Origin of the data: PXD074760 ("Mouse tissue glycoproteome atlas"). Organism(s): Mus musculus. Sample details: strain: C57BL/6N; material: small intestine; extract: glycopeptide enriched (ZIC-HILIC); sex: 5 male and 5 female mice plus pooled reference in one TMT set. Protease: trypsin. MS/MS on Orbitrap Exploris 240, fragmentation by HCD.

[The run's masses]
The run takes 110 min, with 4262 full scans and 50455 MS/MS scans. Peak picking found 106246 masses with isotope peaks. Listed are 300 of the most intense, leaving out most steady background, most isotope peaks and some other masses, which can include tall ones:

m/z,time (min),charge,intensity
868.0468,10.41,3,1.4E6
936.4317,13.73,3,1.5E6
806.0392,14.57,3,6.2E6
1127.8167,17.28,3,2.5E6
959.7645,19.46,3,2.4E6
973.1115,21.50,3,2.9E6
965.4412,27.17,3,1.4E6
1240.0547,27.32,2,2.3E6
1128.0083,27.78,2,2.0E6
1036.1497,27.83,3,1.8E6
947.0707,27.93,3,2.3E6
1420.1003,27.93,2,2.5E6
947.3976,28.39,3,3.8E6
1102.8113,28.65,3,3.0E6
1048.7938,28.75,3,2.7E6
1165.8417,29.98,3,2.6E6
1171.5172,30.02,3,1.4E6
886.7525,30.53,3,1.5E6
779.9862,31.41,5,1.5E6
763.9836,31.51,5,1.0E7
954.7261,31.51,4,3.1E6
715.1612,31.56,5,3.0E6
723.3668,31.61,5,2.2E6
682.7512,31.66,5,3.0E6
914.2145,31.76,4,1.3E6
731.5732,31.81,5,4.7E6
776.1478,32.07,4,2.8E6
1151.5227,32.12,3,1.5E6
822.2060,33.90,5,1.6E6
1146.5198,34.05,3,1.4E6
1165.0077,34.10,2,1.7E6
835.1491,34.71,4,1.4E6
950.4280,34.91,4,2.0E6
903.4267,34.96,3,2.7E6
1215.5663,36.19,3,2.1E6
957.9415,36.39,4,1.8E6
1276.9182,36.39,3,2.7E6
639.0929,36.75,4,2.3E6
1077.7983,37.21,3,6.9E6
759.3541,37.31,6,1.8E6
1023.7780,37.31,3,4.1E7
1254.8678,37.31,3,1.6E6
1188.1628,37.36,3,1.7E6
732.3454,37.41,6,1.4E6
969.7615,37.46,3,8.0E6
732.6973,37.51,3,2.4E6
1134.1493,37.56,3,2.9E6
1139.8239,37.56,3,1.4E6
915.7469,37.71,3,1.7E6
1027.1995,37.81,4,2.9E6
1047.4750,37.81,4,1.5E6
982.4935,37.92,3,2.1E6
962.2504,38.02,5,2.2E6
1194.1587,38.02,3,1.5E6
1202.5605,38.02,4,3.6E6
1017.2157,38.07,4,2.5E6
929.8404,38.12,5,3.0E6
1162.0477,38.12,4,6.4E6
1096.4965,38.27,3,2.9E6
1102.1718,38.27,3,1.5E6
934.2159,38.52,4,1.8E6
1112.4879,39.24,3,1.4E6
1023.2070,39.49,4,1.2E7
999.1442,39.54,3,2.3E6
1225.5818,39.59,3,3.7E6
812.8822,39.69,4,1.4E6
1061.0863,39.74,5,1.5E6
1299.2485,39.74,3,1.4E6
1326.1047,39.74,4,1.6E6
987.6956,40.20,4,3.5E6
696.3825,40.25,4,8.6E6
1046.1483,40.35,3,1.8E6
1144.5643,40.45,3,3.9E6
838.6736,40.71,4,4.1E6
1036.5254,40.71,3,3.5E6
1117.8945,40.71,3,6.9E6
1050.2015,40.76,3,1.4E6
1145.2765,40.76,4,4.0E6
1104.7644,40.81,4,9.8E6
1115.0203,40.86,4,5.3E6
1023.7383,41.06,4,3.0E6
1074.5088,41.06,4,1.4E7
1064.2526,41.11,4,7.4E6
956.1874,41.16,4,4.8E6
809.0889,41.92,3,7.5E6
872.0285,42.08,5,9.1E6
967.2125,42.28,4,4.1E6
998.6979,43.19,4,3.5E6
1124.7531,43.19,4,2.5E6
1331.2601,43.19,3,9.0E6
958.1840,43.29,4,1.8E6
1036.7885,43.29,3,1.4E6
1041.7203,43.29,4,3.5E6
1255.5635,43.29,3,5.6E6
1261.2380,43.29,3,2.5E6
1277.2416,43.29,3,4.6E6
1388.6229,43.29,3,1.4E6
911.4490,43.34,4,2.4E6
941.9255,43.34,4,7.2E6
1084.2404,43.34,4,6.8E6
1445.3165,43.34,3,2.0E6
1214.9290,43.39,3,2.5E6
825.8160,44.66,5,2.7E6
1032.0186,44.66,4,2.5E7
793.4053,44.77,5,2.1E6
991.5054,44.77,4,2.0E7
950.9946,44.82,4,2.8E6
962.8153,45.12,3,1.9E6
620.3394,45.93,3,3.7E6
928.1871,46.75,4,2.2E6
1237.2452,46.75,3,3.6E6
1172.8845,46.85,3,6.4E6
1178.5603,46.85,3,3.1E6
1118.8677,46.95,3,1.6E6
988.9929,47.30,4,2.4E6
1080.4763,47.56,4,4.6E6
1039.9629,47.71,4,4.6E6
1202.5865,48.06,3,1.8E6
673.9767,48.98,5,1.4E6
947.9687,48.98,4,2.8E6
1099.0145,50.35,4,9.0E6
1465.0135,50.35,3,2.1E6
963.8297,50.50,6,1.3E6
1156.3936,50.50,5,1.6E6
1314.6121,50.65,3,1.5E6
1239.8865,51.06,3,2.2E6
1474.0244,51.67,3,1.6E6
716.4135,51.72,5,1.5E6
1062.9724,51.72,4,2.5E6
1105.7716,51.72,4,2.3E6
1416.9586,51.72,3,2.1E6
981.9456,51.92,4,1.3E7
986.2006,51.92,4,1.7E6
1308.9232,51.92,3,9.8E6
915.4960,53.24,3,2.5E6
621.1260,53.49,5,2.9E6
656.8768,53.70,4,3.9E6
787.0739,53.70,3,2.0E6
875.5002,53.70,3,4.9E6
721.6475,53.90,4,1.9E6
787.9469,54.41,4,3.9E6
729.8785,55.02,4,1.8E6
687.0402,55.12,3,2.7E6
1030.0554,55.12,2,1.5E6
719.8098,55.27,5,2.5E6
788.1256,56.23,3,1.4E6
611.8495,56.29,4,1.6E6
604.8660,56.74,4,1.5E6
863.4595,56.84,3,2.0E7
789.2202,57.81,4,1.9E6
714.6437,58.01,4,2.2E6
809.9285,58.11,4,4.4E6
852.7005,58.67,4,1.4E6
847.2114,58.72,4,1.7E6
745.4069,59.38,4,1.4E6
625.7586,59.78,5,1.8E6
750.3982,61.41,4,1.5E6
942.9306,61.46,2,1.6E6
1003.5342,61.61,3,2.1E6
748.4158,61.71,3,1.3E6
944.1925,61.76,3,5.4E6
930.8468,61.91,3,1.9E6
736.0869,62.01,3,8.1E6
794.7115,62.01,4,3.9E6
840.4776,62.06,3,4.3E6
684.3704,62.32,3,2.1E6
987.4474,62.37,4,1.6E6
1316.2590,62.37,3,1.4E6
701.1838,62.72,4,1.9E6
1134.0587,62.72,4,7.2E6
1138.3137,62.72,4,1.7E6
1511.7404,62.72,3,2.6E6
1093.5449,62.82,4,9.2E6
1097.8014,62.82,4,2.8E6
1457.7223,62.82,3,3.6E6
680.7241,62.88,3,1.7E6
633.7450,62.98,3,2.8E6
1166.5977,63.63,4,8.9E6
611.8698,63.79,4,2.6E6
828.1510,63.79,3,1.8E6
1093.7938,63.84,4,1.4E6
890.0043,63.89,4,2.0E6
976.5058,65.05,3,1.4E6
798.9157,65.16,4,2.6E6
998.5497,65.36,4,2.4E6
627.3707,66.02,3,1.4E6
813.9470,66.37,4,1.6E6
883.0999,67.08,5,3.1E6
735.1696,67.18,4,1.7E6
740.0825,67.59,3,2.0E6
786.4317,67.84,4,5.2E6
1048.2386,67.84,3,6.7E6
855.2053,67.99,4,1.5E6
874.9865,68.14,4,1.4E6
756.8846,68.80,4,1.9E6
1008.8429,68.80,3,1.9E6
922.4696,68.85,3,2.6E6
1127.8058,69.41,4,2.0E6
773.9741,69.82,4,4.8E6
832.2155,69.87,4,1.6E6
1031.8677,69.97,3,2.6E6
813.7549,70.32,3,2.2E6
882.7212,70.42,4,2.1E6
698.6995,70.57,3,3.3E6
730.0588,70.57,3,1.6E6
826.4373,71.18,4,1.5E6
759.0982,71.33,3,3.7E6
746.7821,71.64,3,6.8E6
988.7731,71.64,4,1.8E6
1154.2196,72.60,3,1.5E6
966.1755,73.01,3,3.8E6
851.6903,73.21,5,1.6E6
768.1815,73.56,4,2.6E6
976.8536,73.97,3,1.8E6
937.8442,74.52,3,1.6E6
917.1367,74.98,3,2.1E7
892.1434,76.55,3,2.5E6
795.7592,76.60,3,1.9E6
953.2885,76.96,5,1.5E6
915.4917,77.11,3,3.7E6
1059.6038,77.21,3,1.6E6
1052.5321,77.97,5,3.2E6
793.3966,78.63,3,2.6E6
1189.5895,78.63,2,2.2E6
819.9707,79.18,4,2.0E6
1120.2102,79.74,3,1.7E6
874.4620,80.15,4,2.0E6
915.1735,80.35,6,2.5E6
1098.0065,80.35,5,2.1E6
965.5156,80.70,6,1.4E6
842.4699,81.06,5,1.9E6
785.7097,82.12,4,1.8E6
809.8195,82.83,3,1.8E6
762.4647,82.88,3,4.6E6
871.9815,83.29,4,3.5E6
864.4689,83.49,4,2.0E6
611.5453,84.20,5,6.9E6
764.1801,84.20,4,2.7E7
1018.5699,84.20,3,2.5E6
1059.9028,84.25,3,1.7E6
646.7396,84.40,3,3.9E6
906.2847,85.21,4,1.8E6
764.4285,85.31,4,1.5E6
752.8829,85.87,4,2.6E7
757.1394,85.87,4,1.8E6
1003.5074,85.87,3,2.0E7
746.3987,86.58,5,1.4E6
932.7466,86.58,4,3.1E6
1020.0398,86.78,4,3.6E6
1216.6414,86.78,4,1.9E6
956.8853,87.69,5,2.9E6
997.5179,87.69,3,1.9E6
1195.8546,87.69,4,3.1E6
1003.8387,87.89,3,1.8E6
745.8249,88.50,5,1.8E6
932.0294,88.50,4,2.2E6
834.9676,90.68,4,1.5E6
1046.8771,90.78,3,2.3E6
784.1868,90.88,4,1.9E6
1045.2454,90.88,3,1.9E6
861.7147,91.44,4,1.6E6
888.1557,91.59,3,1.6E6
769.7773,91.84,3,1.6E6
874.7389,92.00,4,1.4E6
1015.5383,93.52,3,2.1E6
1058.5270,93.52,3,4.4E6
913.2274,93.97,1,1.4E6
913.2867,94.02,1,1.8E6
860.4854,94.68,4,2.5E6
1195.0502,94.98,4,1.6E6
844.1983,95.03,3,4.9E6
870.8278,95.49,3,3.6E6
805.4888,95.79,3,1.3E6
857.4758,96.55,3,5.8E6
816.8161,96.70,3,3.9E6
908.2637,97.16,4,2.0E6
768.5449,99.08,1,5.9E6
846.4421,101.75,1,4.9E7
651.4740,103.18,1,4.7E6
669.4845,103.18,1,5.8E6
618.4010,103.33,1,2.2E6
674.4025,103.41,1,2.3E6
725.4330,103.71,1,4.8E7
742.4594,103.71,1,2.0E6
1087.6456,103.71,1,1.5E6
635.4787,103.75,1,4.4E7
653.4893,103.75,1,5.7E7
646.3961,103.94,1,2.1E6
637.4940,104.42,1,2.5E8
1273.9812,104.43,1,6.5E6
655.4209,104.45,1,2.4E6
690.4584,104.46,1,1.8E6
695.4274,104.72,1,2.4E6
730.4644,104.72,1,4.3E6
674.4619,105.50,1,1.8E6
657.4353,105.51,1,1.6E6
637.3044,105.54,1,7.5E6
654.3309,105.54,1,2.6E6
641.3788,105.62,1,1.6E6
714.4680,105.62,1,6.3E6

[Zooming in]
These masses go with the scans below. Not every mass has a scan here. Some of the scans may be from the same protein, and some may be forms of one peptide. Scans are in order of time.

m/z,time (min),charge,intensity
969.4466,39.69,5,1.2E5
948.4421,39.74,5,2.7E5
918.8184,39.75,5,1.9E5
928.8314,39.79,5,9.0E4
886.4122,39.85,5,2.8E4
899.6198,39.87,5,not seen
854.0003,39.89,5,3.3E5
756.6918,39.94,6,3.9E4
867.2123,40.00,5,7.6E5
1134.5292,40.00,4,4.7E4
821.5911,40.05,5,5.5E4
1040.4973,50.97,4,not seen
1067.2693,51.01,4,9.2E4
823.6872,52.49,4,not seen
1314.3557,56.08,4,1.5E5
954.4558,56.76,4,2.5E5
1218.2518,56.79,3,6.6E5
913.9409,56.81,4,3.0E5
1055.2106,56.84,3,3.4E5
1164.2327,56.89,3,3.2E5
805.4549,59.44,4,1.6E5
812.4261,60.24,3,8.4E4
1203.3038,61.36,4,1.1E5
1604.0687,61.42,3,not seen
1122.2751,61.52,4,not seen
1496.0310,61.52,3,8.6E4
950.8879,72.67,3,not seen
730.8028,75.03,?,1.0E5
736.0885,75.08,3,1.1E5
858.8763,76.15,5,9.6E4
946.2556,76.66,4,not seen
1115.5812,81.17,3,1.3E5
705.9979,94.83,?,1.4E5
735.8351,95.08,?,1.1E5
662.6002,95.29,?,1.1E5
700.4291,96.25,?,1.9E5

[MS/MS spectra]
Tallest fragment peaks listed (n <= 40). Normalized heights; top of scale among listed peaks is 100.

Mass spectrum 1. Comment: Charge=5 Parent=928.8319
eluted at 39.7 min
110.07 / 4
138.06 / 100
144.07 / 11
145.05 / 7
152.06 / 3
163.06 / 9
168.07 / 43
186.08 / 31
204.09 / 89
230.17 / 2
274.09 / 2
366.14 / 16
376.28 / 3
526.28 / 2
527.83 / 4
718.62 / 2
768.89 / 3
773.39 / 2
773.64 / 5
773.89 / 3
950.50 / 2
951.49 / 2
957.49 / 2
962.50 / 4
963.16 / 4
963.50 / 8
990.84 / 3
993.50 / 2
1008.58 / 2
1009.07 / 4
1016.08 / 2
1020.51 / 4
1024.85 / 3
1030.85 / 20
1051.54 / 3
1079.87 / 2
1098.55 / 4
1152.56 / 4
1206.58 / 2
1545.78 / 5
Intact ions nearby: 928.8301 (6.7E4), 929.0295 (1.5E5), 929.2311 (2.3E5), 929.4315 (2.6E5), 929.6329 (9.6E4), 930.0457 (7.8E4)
Explained peaks: y1 +K(tmt) at 376.28, b6 at 950.50, b7 +T at 1051.54, b7(2+) at 526.28, b15(2+) at 993.50, HexNAc fragment at 138.06, HexNAc fragment at 144.07, HexNAc-2H2O at 168.07, HexNAc-H2O at 186.08, HexNAc at 204.09, HexHexNAc at 366.14, Y1(4+) at 773.39, Y0(3+) at 963.16, Y1(3+) at 1030.85, Y2(3+) at 1098.55, Y3(3+) at 1152.56, Y4(3+) at 1206.58, Y1(2+) at 1545.78, Imm-H at 110.07, tag ion at 230.17, Y1(4+) M+1 at 773.64, Y1(4+) M+2 at 773.89, Y0(3+) M+1 at 963.50
Proposed peptides:
* (tmt)-FTFTSHTPGEHQIC(cam)LHSNSTK(tmt), glycosylated (about 1753 Da of glycan, composition uncertain)	good

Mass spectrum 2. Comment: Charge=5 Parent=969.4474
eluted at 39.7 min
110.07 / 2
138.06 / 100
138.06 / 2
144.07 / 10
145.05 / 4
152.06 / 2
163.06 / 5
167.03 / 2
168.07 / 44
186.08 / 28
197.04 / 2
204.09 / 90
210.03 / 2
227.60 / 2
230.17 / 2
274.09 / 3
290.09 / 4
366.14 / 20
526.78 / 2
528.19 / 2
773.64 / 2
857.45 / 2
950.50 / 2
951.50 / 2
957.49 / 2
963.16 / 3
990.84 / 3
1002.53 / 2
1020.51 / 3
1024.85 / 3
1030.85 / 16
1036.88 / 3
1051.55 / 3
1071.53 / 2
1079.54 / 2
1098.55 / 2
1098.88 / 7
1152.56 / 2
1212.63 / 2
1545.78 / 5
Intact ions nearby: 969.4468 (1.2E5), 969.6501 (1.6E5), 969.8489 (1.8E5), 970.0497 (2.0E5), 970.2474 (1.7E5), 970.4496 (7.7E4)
Explained peaks: none made
Proposed peptides: no peptide assigned

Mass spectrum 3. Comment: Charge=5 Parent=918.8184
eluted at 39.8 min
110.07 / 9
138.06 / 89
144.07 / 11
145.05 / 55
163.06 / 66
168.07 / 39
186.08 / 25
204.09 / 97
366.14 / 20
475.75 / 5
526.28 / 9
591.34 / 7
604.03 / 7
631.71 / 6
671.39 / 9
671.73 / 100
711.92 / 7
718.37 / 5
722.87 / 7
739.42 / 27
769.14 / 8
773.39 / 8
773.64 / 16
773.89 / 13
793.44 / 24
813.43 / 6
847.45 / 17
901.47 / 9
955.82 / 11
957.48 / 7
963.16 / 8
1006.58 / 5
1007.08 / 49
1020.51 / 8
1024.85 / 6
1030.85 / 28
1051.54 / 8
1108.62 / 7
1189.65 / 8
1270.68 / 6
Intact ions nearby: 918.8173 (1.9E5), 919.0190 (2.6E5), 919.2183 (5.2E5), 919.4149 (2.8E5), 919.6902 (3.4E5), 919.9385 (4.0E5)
Explained peaks: none made
Proposed peptides: unassigned

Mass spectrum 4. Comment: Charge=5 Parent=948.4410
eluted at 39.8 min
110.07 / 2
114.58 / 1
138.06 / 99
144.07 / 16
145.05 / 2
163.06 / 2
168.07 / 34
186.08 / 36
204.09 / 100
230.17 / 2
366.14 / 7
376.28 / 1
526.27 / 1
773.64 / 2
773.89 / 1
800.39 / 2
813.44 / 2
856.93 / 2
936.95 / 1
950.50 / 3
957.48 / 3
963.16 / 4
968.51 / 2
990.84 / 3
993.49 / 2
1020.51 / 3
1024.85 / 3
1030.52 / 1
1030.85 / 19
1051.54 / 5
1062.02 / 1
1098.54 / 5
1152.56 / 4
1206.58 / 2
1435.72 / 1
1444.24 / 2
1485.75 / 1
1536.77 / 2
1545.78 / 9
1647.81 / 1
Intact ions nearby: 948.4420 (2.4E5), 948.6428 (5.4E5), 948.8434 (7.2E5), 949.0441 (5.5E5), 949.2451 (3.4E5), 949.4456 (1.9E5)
Explained peaks: y1 +K(tmt) at 376.28, b5 at 813.44, b6 +H at 950.50, b7 +T at 1051.54, b7(2+) at 526.27, b12(2+) at 800.39, b13(2+) +I at 856.93, b14(2+) +C(cam) at 936.95, b15(2+) +L at 993.49, b16(2+) +H at 1062.02, y11-17 at 1536.77, HexNAc fragment at 138.06, HexNAc fragment at 144.07, HexNAc-2H2O at 168.07, HexNAc-H2O at 186.08, HexNAc at 204.09, HexHexNAc at 366.14, Y0(3+) at 963.16, Y1(3+) at 1030.85, Y2(3+) at 1098.54, Y3(3+) at 1152.56, Y4(3+) at 1206.58, Y0(2+) at 1444.24, Y1(2+) at 1545.78, Imm-H at 110.07, tag ion at 230.17
Proposed peptides:
* (tmt)-FTFTSHTPGEHQIC(cam)LHSNSTK(tmt), glycosylated (about 1851 Da of glycan, composition uncertain)	good

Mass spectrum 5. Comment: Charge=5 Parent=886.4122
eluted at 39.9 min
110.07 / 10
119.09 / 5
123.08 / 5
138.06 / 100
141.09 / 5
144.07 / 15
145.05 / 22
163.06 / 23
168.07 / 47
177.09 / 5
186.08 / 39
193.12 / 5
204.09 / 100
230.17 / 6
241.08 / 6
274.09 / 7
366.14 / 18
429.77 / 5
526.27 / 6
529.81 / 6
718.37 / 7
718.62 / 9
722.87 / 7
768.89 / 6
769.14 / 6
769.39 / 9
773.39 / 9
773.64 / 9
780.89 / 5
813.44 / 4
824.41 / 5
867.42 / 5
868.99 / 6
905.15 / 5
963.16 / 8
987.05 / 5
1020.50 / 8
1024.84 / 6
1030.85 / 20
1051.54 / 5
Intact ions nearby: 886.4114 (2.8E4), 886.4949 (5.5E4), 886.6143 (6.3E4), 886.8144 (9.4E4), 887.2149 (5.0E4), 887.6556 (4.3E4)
Explained peaks: none made
Proposed peptides: unknown

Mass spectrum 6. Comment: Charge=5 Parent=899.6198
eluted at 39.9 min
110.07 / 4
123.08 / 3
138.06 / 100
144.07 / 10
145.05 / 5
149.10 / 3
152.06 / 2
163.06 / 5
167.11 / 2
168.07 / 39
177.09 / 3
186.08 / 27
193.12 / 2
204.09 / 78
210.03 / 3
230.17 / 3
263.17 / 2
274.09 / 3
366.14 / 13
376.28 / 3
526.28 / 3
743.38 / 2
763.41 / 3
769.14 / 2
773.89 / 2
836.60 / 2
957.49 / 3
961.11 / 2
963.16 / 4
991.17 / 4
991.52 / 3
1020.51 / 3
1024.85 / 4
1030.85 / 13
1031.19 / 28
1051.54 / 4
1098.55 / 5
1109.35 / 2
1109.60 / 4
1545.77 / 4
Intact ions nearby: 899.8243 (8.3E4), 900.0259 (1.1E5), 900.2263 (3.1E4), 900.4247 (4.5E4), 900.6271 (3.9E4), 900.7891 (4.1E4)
Explained peaks: none made
Proposed peptides: unassigned

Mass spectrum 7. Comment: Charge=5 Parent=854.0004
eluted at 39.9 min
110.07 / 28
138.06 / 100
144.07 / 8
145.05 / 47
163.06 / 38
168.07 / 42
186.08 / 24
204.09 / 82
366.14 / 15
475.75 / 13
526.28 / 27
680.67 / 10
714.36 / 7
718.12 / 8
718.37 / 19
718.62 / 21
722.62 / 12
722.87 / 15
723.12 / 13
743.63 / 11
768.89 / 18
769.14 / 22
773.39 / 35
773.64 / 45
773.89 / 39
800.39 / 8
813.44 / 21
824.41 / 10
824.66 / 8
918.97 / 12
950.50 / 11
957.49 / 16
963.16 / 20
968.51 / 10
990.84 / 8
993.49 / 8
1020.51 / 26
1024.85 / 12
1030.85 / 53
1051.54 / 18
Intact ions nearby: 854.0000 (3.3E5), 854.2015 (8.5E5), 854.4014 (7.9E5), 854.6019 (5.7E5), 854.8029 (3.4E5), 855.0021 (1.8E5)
Explained peaks: y14(2+) at 918.97, b5 at 813.44, b6 +H at 950.50, b6(2+) at 475.75, b7 +T at 1051.54, b7(2+) at 526.28, b12(2+) at 800.39, b15(2+) +IC(cam)L at 993.49, y11-17(2+) at 768.89, HexNAc fragment at 138.06, HexNAc fragment at 144.07, HexNAc-2H2O at 168.07, HexNAc-H2O at 186.08, HexNAc at 204.09, HexHexNAc at 366.14, Y0(4+) at 722.62, Y1(4+) at 773.39, Y0(3+) at 963.16, Y1(3+) at 1030.85, Imm-H at 110.07, Y0(4+) M+1 at 722.87, Y0(4+) M+2 at 723.12, Y1(4+) M+1 at 773.64, Y1(4+) M+2 at 773.89
Proposed peptides:
* (tmt)-FTFTSHTPGEHQIC(cam)LHSNSTK(tmt) carrying about 1379 Da of N-glycan of unsettled composition	good

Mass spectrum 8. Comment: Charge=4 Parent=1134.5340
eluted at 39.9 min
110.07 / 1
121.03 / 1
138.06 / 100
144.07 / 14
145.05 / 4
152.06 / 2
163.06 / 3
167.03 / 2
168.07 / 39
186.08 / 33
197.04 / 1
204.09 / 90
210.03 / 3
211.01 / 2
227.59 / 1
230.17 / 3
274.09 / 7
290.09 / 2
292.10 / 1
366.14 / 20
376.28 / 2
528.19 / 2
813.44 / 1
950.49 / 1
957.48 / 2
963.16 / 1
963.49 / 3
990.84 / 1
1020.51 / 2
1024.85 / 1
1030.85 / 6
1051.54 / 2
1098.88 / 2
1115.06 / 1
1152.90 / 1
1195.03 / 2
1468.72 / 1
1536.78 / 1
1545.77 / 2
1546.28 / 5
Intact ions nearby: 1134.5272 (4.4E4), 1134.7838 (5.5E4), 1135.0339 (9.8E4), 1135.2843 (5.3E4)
Explained peaks: y1 +K(tmt) at 376.28, b5 at 813.44, b6 +H at 950.49, b7 +T at 1051.54, y11-17 at 1536.78, HexNAc fragment at 138.06, HexNAc fragment at 144.07, HexNAc-2H2O at 168.07, HexNAc-H2O at 186.08, HexNAc at 204.09, HexHexNAc at 366.14, Hex2HexNAc at 528.19, Y0(3+) at 963.16, Y1(3+) at 1030.85, Y1(2+) at 1545.77, Imm-H at 110.07, tag ion at 230.17, Y0(3+) M+1 at 963.49, Y1(2+) M+1 at 1546.28
Proposed peptides:
* (tmt)-FTFTSHTPGEHQIC(cam)LHSNSTK(tmt), glycosylated (about 1648 Da of glycan, composition uncertain)	good

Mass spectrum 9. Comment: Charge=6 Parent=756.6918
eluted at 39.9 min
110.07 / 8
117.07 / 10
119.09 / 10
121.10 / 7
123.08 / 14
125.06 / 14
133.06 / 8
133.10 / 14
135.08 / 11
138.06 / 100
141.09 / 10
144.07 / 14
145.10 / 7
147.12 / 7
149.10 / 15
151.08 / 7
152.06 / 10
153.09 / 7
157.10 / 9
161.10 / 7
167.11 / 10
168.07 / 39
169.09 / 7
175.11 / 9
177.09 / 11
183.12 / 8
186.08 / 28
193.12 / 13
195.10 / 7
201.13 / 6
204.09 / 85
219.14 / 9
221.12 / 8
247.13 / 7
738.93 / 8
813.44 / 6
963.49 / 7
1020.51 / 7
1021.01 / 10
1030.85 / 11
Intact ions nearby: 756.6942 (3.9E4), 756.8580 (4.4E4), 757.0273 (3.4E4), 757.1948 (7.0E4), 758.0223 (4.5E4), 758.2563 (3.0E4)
Explained peaks: none made
Proposed peptides: no peptide assigned

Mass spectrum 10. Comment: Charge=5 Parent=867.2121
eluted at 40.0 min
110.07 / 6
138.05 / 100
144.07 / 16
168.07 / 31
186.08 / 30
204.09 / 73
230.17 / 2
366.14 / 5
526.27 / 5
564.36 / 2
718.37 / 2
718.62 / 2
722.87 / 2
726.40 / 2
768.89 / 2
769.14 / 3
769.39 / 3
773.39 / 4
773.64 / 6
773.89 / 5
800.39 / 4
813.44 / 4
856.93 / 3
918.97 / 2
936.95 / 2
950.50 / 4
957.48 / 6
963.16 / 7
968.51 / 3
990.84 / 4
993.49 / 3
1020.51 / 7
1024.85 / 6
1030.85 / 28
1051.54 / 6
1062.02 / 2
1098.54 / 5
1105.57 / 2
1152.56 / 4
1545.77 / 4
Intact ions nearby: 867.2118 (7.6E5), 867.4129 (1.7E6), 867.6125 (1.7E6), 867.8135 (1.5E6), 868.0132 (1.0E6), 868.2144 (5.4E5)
Explained peaks: y3 +STK(tmt) at 564.36, y14(2+) at 918.97, b4 at 726.40, b5 +S at 813.44, b6 +H at 950.50, b7 +T at 1051.54, b7(2+) at 526.27, b12(2+) at 800.39, b13(2+) +I at 856.93, b14(2+) +C(cam) at 936.95, b15(2+) +L at 993.49, b16(2+) +H at 1062.02, y11-17(2+) at 768.89, HexNAc fragment at 138.05, HexNAc fragment at 144.07, HexNAc-2H2O at 168.07, HexNAc-H2O at 186.08, HexNAc at 204.09, HexHexNAc at 366.14, Y1(4+) at 773.39, Y0(3+) at 963.16, Y1(3+) at 1030.85, Y2(3+) at 1098.54, Y3(3+) at 1152.56, Y1(2+) at 1545.77, Imm-H at 110.07, tag ion at 230.17, y11-17(2+) M+1 at 769.39, Y1(4+) M+1 at 773.64, Y1(4+) M+2 at 773.89
Proposed peptides:
* (tmt)-FTFTSHTPGEHQIC(cam)LHSNSTK(tmt) with an N-glycan of about 1445 Da, composition not settled	good

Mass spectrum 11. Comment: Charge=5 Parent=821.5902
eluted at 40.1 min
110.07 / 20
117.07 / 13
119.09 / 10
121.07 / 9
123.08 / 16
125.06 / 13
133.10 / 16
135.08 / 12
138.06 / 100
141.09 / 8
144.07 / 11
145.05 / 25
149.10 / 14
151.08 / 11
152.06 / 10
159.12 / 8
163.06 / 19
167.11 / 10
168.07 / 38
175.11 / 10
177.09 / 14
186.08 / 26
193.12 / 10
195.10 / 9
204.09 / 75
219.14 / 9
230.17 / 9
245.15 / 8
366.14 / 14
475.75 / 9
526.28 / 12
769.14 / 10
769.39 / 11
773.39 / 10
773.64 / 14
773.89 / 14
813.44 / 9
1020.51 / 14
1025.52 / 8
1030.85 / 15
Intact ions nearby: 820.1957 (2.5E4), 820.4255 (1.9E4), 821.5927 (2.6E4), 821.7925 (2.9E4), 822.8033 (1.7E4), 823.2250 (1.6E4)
Explained peaks: none made
Proposed peptides: no confident match

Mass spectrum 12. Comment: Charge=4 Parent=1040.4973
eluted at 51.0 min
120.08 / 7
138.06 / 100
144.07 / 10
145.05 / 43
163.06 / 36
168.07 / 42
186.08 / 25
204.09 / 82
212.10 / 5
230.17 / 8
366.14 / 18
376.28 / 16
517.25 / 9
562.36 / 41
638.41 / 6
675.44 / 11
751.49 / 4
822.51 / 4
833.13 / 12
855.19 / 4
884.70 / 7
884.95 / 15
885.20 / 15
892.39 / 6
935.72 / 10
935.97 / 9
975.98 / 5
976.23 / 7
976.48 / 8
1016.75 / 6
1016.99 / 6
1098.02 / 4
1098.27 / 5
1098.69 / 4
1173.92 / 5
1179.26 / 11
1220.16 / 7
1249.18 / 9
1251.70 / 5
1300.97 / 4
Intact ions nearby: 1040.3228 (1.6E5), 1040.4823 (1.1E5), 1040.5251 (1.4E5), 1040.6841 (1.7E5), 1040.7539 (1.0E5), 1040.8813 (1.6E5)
Explained peaks: none made
Proposed peptides: no reliable match

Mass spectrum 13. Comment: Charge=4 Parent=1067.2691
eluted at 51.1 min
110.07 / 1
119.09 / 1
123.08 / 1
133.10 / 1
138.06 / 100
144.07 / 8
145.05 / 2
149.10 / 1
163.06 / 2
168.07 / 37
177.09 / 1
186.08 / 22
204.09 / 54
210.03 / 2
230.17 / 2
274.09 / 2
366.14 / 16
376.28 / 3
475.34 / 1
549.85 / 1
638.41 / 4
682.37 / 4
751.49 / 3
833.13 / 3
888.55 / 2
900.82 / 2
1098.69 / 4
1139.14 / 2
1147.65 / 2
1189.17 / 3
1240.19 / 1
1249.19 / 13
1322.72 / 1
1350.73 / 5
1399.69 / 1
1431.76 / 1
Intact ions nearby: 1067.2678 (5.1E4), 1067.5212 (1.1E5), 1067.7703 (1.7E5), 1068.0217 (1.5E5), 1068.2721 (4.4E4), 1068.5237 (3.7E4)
Explained peaks: y1 +K(tmt) at 376.28, y2 +V at 475.34, y3 +Y at 638.41, y4 +L at 751.49, y5 +H at 888.55, y7 +PL at 1098.69, y7(2+) at 549.85, b4 at 682.37, HexNAc fragment at 138.06, HexNAc fragment at 144.07, HexNAc-2H2O at 168.07, HexNAc-H2O at 186.08, HexNAc at 204.09, HexHexNAc at 366.14, Y1(3+) at 833.13, Y2(3+) at 900.82, Y0(2+) at 1147.65, Y1(2+) at 1249.19, Y2(2+) at 1350.73, Y3(2+) at 1431.76, Imm-H at 110.07, tag ion at 230.17
Proposed peptides:
* (tmt)-LSHDGNETLPLHLYVK(tmt) plus an N-glycan near 1972 Da; its composition is open	good

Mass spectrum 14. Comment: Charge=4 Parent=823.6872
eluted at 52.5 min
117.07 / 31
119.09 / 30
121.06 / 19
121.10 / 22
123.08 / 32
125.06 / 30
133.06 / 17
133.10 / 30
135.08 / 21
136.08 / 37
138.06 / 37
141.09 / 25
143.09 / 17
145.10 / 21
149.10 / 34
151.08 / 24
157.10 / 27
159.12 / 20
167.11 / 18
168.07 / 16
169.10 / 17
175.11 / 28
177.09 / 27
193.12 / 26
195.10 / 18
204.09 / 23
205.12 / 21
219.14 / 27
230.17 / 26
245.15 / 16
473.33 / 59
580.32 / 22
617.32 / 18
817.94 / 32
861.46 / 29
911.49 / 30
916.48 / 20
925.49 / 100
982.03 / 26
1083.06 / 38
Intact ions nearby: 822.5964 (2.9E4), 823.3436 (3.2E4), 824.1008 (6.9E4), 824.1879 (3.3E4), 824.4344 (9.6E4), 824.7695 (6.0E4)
Explained peaks: y2 +PK(tmt) at 473.33, Imm-Y at 136.08, tag ion at 230.17
Proposed peptides:
* (tmt)-KDGGQYALVAAC(cam)AAGGQGHAMIVEAYPK(tmt)	speculative

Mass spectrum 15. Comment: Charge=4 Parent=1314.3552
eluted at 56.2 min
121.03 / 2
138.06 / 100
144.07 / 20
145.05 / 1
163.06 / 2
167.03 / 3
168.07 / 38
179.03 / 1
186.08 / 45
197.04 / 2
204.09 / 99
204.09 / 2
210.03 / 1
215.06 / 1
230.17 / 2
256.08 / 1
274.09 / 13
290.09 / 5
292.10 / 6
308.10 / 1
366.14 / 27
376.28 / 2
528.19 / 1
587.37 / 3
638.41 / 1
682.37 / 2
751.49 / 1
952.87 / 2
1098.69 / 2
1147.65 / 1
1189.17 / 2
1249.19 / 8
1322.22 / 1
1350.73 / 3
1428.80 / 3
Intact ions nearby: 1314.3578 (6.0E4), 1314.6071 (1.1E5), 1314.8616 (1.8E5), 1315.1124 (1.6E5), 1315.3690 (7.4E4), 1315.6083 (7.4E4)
Explained peaks: y1 +K(tmt) at 376.28, y3 +YV at 638.41, y4 +L at 751.49, y7 +PLH at 1098.69, b4 at 682.37, HexNAc fragment at 138.06, HexNAc fragment at 144.07, HexNAc-2H2O at 168.07, HexNAc-H2O at 186.08, HexNAc at 204.09, NeuAc-H2O at 274.09, NeuAc at 292.10, HexHexNAc at 366.14, Hex2HexNAc at 528.19, Y0(2+) at 1147.65, Y1(2+) at 1249.19, Y1+Fuc(2+) at 1322.22, Y2(2+) at 1350.73, tag ion at 230.17
Proposed peptides:
* (tmt)-LSHDGNETLPLHLYVK(tmt) plus an N-glycan near 2960 Da; its composition is open	good

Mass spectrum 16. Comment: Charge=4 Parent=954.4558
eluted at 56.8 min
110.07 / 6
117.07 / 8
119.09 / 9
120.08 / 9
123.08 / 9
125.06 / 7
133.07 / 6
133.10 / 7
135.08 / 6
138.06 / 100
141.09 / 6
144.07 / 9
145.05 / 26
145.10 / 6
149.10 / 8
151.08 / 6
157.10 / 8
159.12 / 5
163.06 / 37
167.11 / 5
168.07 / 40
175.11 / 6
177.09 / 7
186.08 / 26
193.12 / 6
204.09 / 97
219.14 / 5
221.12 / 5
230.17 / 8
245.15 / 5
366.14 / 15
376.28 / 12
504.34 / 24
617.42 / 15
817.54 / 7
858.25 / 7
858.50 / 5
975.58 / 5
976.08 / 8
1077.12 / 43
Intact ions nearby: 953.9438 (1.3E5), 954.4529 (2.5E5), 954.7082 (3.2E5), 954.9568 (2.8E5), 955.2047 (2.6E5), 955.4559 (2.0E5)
Explained peaks: y1 +K(tmt) at 376.28, y2 +Q at 504.34, y3 +I at 617.42, y5 +SL at 817.54, HexNAc fragment at 138.06, HexNAc fragment at 144.07, HexNAc-2H2O at 168.07, HexNAc-H2O at 186.08, HexNAc at 204.09, HexHexNAc at 366.14, Y0(2+) at 975.58, Y1(2+) at 1077.12, Imm-F at 120.08, tag ion at 230.17, Y0(2+) M+1 at 976.08
Proposed peptides:
* (tmt)-SIN(HexNAc2Hex9)VTGQGFSLIQK(tmt)	good

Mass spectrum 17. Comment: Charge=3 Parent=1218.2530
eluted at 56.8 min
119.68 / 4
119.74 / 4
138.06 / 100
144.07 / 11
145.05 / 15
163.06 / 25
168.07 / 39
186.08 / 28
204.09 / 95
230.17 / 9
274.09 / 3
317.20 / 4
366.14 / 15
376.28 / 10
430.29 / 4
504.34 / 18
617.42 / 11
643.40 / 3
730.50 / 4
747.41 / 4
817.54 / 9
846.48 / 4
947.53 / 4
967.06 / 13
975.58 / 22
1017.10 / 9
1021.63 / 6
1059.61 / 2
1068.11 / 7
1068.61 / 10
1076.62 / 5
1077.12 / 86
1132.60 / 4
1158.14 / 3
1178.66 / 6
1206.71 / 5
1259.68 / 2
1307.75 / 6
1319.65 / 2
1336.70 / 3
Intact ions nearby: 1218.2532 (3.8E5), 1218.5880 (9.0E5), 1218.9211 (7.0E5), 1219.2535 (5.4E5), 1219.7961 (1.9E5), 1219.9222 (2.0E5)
Explained peaks: y1 +K(tmt) at 376.28, y2 +Q at 504.34, y3 +I at 617.42, y4 +L at 730.50, y5 +S at 817.54, y7 +GF at 1021.63, y9 +GQ at 1206.71, y10 +T at 1307.75, b1 +(tmt)-S at 317.20, b2 +I at 430.29, b4 +NV at 643.40, HexNAc fragment at 138.06, HexNAc fragment at 144.07, HexNAc-2H2O at 168.07, HexNAc-H2O at 186.08, HexNAc at 204.09, HexHexNAc at 366.14, Y0(2+) at 975.58, Y1(2+) at 1077.12, Y2(2+) at 1178.66, Y3(2+) at 1259.68, tag ion at 230.17
Proposed peptides:
* (tmt)-SINVTGQGFSLIQK(tmt) with an N-glycan of about 1703 Da, composition not settled	good

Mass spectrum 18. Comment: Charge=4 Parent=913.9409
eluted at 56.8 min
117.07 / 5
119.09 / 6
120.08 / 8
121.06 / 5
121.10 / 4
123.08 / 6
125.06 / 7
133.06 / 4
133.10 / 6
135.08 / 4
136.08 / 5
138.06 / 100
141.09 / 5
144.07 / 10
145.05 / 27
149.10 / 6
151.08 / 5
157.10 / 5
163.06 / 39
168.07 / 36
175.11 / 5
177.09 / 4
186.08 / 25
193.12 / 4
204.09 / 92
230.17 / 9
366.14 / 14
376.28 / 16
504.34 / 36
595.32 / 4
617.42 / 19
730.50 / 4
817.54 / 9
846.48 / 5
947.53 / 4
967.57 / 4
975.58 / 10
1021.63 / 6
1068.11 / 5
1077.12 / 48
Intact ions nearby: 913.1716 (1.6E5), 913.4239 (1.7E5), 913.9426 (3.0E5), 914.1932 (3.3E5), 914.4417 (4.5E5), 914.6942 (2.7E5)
Explained peaks: y1 +K(tmt) at 376.28, y2 +Q at 504.34, y3 +I at 617.42, y4 +L at 730.50, y5 +S at 817.54, y7 +GF at 1021.63, HexNAc fragment at 138.06, HexNAc fragment at 144.07, HexNAc-2H2O at 168.07, HexNAc-H2O at 186.08, HexNAc at 204.09, HexHexNAc at 366.14, Y0(2+) at 975.58, Y1(2+) at 1077.12, Imm-F at 120.08, tag ion at 230.17
Proposed peptides:
* (tmt)-SIN(HexNAc2Hex8)VTGQGFSLIQK(tmt)	good

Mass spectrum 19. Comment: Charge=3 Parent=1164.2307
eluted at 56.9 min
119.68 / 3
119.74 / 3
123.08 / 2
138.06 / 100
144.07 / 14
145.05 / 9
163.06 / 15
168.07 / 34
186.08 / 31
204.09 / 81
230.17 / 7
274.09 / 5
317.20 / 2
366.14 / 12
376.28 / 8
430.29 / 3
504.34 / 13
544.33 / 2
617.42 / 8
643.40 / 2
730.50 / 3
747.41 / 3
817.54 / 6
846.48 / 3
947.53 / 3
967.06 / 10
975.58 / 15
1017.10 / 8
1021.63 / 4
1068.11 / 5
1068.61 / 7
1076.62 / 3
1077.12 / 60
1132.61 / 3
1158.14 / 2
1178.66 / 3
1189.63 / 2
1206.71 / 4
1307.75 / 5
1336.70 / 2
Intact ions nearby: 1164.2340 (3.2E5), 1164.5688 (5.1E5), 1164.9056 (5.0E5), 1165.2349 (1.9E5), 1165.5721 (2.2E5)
Explained peaks: y1 +K(tmt) at 376.28, y2 +Q at 504.34, y3 +I at 617.42, y4 +L at 730.50, y5 +S at 817.54, y7 +GF at 1021.63, y9 +GQ at 1206.71, y10 +T at 1307.75, b1 +(tmt)-S at 317.20, b2 +I at 430.29, b3 +N at 544.33, b4 +V at 643.40, HexNAc fragment at 138.06, HexNAc fragment at 144.07, HexNAc-2H2O at 168.07, HexNAc-H2O at 186.08, HexNAc at 204.09, HexHexNAc at 366.14, Y0(2+) at 975.58, Y1(2+) at 1077.12, Y2(2+) at 1178.66, tag ion at 230.17
Proposed peptides:
* (tmt)-SINVTGQGFSLIQK(tmt) with an N-glycan of about 1541 Da, composition not settled	good

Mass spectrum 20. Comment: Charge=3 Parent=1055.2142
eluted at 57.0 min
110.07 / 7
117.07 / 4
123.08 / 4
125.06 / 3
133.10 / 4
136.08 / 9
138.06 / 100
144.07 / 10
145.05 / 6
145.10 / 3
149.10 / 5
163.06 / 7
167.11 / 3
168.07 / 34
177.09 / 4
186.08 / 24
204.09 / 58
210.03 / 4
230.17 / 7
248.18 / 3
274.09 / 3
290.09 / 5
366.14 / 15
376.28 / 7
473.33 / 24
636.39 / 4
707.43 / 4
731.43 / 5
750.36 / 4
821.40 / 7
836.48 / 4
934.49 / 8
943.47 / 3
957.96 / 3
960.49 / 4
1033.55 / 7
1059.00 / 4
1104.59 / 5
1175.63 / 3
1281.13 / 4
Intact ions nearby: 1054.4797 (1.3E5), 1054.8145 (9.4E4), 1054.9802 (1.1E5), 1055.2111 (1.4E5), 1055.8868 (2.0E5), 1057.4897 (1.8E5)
Explained peaks: y1 +K(tmt) at 376.28, y2 +P at 473.33, y3 +Y at 636.39, y4 +A at 707.43, y5 +E at 836.48, b5 at 750.36, b6 +A at 821.40, b7 +L at 934.49, b8 +V at 1033.55, b9 +A at 1104.59, b10 +A at 1175.63, Imm-H at 110.07, Imm-Y at 136.08, tag ion at 230.17
Proposed peptides:
* (tmt)-DGGQYALVAAC(cam)AAGGQGHAMIVEAYPK(tmt)	good

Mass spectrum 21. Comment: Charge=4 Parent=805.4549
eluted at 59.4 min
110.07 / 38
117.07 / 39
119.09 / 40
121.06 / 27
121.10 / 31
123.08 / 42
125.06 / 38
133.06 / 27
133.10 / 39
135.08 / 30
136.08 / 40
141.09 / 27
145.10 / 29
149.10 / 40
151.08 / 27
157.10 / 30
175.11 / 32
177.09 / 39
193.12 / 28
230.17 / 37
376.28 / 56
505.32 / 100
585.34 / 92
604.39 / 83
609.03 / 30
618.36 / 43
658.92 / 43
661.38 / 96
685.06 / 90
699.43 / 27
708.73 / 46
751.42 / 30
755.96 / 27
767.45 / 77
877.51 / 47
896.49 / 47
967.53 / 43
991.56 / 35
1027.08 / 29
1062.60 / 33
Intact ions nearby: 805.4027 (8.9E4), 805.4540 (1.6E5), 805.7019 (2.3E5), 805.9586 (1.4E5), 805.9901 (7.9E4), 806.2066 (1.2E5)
Explained peaks: y1 +K(tmt) at 376.28, y2 +E at 505.32, y3 +V at 604.39, y4 +Y at 767.45, y5 +E at 896.49, y6 +A at 967.53, b5 at 699.43, b8(2+) +IFK(tmt) at 658.92, b10(2+) +GH at 755.96, b12(2+) +QD at 877.51, b12(3+) at 585.34, b13(3+) +V at 618.36, b14(2+) +E at 991.56, b14(3+) at 661.38, b15(2+) +A at 1027.08, b15(3+) at 685.06, b16(2+) +A at 1062.60, b16(3+) at 708.73, b17(3+) +Q at 751.42, Imm-H at 110.07, Imm-Y at 136.08, tag ion at 230.17
Proposed peptides:
* (tmt)-GAVEIIFK(tmt)GHQDVEAAQAEYVEK(tmt)	firm

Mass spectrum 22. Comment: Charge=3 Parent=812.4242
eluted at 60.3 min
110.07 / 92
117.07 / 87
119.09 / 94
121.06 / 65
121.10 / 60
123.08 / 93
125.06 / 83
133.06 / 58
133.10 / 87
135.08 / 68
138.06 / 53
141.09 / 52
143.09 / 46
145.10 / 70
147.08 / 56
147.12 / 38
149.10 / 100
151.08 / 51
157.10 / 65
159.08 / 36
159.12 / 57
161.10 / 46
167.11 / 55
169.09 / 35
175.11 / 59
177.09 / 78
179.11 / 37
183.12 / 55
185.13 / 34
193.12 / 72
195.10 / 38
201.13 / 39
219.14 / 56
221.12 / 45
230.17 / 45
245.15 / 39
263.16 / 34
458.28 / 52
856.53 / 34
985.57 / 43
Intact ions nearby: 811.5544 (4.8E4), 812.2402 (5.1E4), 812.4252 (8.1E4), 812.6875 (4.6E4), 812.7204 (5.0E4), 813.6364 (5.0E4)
Explained peaks: y7 at 856.53, y8 +E at 985.57, b2 +(tmt)-IN(deam) at 458.28, Imm-H at 110.07, tag ion at 230.17
Proposed peptides:
* (tmt)-IN(deam)GYSISSC(cam)THEEVINLIR	tentative
* (tmt)-EVFQIASNDHDAAINRYSR	speculative
More than one sequence is compatible with the scan.

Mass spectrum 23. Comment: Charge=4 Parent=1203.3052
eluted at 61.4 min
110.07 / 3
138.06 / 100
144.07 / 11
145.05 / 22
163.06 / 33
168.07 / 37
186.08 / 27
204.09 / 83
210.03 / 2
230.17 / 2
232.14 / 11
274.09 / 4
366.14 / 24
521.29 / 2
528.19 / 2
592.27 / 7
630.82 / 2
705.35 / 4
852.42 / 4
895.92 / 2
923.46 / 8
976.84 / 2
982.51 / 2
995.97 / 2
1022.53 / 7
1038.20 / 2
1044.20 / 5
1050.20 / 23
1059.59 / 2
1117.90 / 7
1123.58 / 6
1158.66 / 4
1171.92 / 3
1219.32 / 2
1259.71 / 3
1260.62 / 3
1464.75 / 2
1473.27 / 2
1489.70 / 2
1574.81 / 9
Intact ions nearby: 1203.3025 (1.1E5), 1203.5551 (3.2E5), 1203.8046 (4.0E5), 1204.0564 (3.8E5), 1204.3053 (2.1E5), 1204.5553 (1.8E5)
Explained peaks: y2 +GR at 232.14, y6 at 592.27, y7 +L at 705.35, y8 +F at 852.42, y9 +A at 923.46, y10 +V at 1022.53, y11 +T at 1123.58, y12(2+) +H at 630.82, y14 +ND at 1489.70, y17(2+) +TAE at 895.92, y19(2+) +TV at 995.97, HexNAc fragment at 138.06, HexNAc fragment at 144.07, HexNAc-2H2O at 168.07, HexNAc-H2O at 186.08, HexNAc at 204.09, HexHexNAc at 366.14, Hex2HexNAc at 528.19, Y0(3+) at 982.51, Y1(3+) at 1050.20, Y2(3+) at 1117.90, Y3(3+) at 1171.92, Y0(2+) at 1473.27, Y1(2+) at 1574.81, Imm-H at 110.07, tag ion at 230.17
Proposed peptides:
* (tmt)-GGLNLTAVTVTAENDHTVAFLGTSDGR plus an N-glycan near 1865 Da; its composition is open	good

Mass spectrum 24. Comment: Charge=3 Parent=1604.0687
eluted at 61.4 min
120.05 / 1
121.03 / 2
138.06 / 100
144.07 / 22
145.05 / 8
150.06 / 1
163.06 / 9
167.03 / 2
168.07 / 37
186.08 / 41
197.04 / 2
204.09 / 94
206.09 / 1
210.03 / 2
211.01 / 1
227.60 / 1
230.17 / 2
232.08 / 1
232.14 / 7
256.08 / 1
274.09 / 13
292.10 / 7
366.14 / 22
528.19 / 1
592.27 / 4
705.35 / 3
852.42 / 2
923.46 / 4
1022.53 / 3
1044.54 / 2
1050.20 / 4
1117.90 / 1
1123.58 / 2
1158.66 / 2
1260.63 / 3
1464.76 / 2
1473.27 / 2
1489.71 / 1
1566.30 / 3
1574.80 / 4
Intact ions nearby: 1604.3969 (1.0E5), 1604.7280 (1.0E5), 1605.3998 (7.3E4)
Explained peaks: y2 +GR at 232.14, y6 at 592.27, y7 +L at 705.35, y8 +F at 852.42, y9 +A at 923.46, y10 +V at 1022.53, y11 +T at 1123.58, y12 +H at 1260.63, y14 +ND at 1489.71, HexNAc fragment at 138.06, HexNAc fragment at 144.07, HexNAc-2H2O at 168.07, HexNAc-H2O at 186.08, HexNAc at 204.09, HexHexNAc at 366.14, Hex2HexNAc at 528.19, Y1(3+) at 1050.20, Y2(3+) at 1117.90, Y0(2+) at 1473.27, Y1(2+) at 1574.80, tag ion at 230.17
Proposed peptides:
* (tmt)-GGLNLTAVTVTAENDHTVAFLGTSDGR carrying about 1865 Da of N-glycan of unsettled composition	good

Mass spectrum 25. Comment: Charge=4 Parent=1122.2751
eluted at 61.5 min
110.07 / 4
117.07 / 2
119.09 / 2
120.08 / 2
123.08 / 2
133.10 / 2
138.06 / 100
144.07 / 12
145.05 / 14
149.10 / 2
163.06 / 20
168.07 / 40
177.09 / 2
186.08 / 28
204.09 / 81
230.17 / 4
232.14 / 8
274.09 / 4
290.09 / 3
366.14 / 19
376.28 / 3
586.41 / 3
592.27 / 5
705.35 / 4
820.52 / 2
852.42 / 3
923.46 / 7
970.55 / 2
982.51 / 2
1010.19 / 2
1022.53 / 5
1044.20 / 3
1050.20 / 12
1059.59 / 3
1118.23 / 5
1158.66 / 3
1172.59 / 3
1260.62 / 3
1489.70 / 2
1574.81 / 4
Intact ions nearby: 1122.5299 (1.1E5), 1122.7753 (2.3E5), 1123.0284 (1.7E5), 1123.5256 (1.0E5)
Explained peaks: y2 +GR at 232.14, y6 at 592.27, y7 +L at 705.35, y8 +F at 852.42, y9 +A at 923.46, y10 +V at 1022.53, y12 +HT at 1260.62, y14 +ND at 1489.70, HexNAc fragment at 138.06, HexNAc fragment at 144.07, HexNAc-2H2O at 168.07, HexNAc-H2O at 186.08, HexNAc at 204.09, HexHexNAc at 366.14, Y0(3+) at 982.51, Y1(3+) at 1050.20, Y1(2+) at 1574.81, Imm-H at 110.07, Imm-F at 120.08, tag ion at 230.17
Proposed peptides:
* (tmt)-GGLNLTAVTVTAENDHTVAFLGTSDGR with an N-glycan of about 1541 Da, composition not settled	good

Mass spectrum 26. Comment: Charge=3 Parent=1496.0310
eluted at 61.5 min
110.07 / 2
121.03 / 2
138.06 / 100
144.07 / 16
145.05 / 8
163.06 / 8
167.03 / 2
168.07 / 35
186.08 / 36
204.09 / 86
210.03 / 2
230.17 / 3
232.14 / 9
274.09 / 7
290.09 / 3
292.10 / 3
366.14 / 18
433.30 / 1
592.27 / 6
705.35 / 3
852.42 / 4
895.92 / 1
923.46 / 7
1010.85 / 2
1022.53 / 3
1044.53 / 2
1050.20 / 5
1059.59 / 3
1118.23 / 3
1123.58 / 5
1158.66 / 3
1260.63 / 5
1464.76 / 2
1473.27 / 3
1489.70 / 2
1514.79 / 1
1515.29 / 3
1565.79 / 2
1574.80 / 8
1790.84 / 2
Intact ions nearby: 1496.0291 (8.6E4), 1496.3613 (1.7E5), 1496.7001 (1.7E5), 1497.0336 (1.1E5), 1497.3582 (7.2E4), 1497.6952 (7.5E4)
Explained peaks: y2 +GR at 232.14, y6 at 592.27, y7 +L at 705.35, y8 +F at 852.42, y9 +A at 923.46, y10 +V at 1022.53, y11 +T at 1123.58, y12 +H at 1260.63, y14 +ND at 1489.70, y17 +TAE at 1790.84, y17(2+) at 895.92, HexNAc fragment at 138.06, HexNAc fragment at 144.07, HexNAc-2H2O at 168.07, HexNAc-H2O at 186.08, HexNAc at 204.09, HexHexNAc at 366.14, Y1(3+) at 1050.20, Y0(2+) at 1473.27, Y1(2+) at 1574.80, Imm-H at 110.07, tag ion at 230.17
Proposed peptides:
* (tmt)-GGLNLTAVTVTAENDHTVAFLGTSDGR plus an N-glycan near 1541 Da; its composition is open	good

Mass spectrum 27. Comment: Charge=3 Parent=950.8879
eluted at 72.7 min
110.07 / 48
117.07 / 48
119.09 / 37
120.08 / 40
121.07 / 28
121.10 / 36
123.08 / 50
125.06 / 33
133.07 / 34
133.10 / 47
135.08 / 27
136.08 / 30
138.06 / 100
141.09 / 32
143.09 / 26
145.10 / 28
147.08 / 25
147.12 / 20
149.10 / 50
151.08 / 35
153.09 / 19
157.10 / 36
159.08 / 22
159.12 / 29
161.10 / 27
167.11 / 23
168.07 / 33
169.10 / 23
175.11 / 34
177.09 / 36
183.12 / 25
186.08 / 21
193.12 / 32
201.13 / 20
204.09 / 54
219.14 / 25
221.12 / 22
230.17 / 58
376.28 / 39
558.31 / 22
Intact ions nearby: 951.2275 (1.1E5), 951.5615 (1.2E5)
Explained peaks: y1 +K(tmt) at 376.28, b3 +(tmt)-VND at 558.31, Imm-F at 120.08, tag ion at 230.17
Proposed peptides:
* (tmt)-VNDTIQIDLETGK(tmt)ITDFIK(tmt)	tentative

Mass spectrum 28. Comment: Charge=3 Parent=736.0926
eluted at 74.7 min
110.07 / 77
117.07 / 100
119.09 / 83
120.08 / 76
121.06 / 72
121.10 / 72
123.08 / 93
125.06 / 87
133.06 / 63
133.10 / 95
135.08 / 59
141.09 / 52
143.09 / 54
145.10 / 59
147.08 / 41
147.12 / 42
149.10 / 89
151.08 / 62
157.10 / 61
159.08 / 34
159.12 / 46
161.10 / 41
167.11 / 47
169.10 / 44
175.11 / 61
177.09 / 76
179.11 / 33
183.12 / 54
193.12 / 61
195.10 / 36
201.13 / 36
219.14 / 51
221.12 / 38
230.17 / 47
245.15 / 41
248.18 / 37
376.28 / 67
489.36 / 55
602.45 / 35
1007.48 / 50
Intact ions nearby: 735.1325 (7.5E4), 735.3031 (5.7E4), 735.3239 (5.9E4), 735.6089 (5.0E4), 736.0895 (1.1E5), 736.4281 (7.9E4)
Explained peaks: y1 +K(tmt) at 376.28, y2 +I at 489.36, y3 +L at 602.45, b8 at 1007.48, Imm-H at 110.07, Imm-F at 120.08, tag ion at 230.17
Proposed peptides:
* (tmt)-GGLEFGC(cam)GLFISHLIK(tmt)	good

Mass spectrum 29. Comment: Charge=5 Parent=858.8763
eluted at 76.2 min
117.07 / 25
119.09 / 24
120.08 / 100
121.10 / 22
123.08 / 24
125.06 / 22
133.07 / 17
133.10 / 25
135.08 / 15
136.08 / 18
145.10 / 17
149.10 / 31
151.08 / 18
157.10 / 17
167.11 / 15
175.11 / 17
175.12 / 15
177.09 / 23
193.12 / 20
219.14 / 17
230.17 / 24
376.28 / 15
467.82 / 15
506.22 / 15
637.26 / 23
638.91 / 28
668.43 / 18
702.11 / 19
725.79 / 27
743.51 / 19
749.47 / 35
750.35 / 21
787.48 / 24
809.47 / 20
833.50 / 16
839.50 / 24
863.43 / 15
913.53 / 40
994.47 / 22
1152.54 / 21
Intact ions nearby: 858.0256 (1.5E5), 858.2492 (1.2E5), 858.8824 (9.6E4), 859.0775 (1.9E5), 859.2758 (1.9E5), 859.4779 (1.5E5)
Explained peaks: y1 +R at 175.12, y4 +SED at 506.22, y5 +M at 637.26, y6 +I at 750.35, y7 +L at 863.43, y8 +M at 994.47, y10 +SA at 1152.54, b7(2+) at 743.51, b12(3+) at 668.43, b13(3+) +T at 702.11, b14(3+) +A at 725.79, b15(3+) +A at 749.47, b16(3+) +N at 787.48, Imm-F at 120.08, Imm-Y at 136.08, tag ion at 230.17
Proposed peptides:
* (tmt)-LK(tmt)PAFIK(tmt)PYGTVTAANSSFLTDGASAMLIMSEDR	good

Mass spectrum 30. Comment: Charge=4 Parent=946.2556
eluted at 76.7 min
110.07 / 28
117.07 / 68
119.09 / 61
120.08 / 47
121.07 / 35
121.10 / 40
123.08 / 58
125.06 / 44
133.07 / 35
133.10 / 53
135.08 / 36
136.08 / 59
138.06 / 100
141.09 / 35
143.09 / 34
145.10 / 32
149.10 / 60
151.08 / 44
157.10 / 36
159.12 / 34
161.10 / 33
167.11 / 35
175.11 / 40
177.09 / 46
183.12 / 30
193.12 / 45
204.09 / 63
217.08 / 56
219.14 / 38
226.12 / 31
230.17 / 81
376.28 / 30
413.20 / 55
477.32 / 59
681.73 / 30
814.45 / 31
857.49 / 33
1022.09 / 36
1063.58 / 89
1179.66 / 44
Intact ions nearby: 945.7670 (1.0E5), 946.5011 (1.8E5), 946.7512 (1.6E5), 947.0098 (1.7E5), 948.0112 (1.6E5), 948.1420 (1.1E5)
Explained peaks: y1 +K(tmt) at 376.28, y2 +T at 477.32, y13(2+) at 1022.09, y13(3+) at 681.73, y16(2+) +SID at 1179.66, y18(3+) +VI at 857.49, y24(3+) at 1063.58, b2 +TD at 217.08, b4-18 at 413.20, internal PAG at 226.12, Imm-F at 120.08, Imm-Y at 136.08, tag ion at 230.17
Proposed peptides:
* TDITYPAGFMDVISIDK(tmt)TGENFRLIYDTK(tmt)	good

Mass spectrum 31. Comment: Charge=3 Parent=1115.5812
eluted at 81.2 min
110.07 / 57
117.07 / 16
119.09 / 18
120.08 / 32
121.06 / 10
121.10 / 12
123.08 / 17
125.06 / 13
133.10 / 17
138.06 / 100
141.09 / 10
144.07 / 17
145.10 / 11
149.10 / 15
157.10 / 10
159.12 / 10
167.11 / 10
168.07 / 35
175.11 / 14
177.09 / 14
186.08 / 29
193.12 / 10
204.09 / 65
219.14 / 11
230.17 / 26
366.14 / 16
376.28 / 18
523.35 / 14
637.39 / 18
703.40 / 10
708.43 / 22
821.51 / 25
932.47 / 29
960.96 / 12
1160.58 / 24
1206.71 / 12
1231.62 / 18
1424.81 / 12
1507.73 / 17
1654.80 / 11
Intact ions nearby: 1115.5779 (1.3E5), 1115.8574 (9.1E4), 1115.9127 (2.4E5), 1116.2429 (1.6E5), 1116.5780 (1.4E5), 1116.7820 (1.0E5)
Explained peaks: y1 +K(tmt) at 376.28, y2 +F at 523.35, y3 +N at 637.39, y4 +A at 708.43, y5 +L at 821.51, y9 at 1206.71, y11 +AF at 1424.81, b5 at 703.40, b7 +ND at 932.47, b9 +ID at 1160.58, b10 +A at 1231.62, b12 +FE at 1507.73, b13 +F at 1654.80, b15(2+) +HE at 960.96, Imm-H at 110.07, Imm-F at 120.08, tag ion at 230.17
Proposed peptides:
* (tmt)-AGLTMNDIDAFEFHEAFSGQILANFK(tmt)	firm

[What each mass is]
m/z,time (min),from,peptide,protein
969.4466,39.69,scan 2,unlabelled,-
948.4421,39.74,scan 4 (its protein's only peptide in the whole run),"(tmt)-FTFTSHTPGEHQIC(cam)LHSNSTK(tmt) with an N-glycan of about 1851 Da, composition not settled",Tmed9 (rests on one peptide)
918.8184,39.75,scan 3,unlabelled,-
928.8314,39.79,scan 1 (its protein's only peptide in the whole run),"(tmt)-FTFTSHTPGEHQIC(cam)LHSNSTK(tmt), glycosylated (about 1753 Da of glycan, composition uncertain)",Tmed9 (rests on one peptide)
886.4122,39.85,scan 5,unlabelled,-
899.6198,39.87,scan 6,unlabelled,-
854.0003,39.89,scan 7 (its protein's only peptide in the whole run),"(tmt)-FTFTSHTPGEHQIC(cam)LHSNSTK(tmt) with an N-glycan of about 1379 Da, composition not settled",Tmed9 (rests on one peptide)
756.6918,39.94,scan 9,unlabelled,-
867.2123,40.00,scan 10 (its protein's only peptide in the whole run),(tmt)-FTFTSHTPGEHQIC(cam)LHSNSTK(tmt) carrying about 1445 Da of N-glycan of unsettled composition,Tmed9 (rests on one peptide)
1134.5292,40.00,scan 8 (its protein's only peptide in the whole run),(tmt)-FTFTSHTPGEHQIC(cam)LHSNSTK(tmt) carrying about 1648 Da of N-glycan of unsettled composition,Tmed9 (rests on one peptide)
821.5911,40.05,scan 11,unlabelled,-
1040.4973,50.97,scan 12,unlabelled,-
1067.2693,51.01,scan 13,(tmt)-LSHDGNETLPLHLYVK(tmt) plus an N-glycan near 1972 Da; its composition is open,Plxnb2
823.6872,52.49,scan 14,(tmt)-KDGGQYALVAAC(cam)AAGGQGHAMIVEAYPK(tmt) (only a guess),"Hadhb, if the peptide is right"
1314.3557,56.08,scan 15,"(tmt)-LSHDGNETLPLHLYVK(tmt), glycosylated (about 2960 Da of glycan, composition uncertain)",Plxnb2
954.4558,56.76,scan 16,(tmt)-SIN(HexNAc2Hex9)VTGQGFSLIQK(tmt),Plxnb2
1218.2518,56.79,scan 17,"(tmt)-SINVTGQGFSLIQK(tmt), glycosylated (about 1703 Da of glycan, composition uncertain)",Plxnb2
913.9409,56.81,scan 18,(tmt)-SIN(HexNAc2Hex8)VTGQGFSLIQK(tmt),Plxnb2
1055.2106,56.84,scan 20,(tmt)-DGGQYALVAAC(cam)AAGGQGHAMIVEAYPK(tmt),Hadhb
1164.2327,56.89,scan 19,(tmt)-SINVTGQGFSLIQK(tmt) carrying about 1541 Da of N-glycan of unsettled composition,Plxnb2
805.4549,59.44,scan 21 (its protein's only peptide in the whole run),(tmt)-GAVEIIFK(tmt)GHQDVEAAQAEYVEK(tmt),Pccb (rests on one peptide)
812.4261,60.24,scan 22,(tmt)-IN(deam)GYSISSC(cam)THEEVINLIR (uncertain),"Ush1c, if the peptide is right"
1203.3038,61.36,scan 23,(tmt)-GGLNLTAVTVTAENDHTVAFLGTSDGR plus an N-glycan near 1865 Da; its composition is open,Plxnb2
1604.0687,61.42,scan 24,"(tmt)-GGLNLTAVTVTAENDHTVAFLGTSDGR, glycosylated (about 1865 Da of glycan, composition uncertain)",Plxnb2
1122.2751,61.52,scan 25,(tmt)-GGLNLTAVTVTAENDHTVAFLGTSDGR plus an N-glycan near 1541 Da; its composition is open,Plxnb2
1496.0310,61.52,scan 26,(tmt)-GGLNLTAVTVTAENDHTVAFLGTSDGR plus an N-glycan near 1541 Da; its composition is open,Plxnb2
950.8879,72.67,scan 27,(tmt)-VNDTIQIDLETGK(tmt)ITDFIK(tmt) (uncertain),"Rps4x, if the peptide is right"
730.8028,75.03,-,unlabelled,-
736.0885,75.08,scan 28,(tmt)-GGLEFGC(cam)GLFISHLIK(tmt),Ush1c
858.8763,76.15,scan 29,(tmt)-LK(tmt)PAFIK(tmt)PYGTVTAANSSFLTDGASAMLIMSEDR,Hadhb
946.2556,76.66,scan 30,TDITYPAGFMDVISIDK(tmt)TGENFRLIYDTK(tmt),Rps4x
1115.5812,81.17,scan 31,(tmt)-AGLTMNDIDAFEFHEAFSGQILANFK(tmt),Hadhb
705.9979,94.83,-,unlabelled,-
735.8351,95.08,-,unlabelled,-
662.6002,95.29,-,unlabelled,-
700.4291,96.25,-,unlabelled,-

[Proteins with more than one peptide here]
- Scans 13, 15, 16, 17, 18, 19, 23, 24, 25 and 26: 3 peptides of Plexin-B2 (Plxnb2, B2RXS4). These scans cover residues 390-416, 730-745 and 1003-1016 of its 1842 residues.
- Scans 20, 29 and 31: 3 peptides of Trifunctional enzyme subunit beta, mitochondrial (Hadhb, Q99JY0). These scans cover residues 293-326, 367-392 and 449-475 of its 475 residues. Scan 14 may belong here too.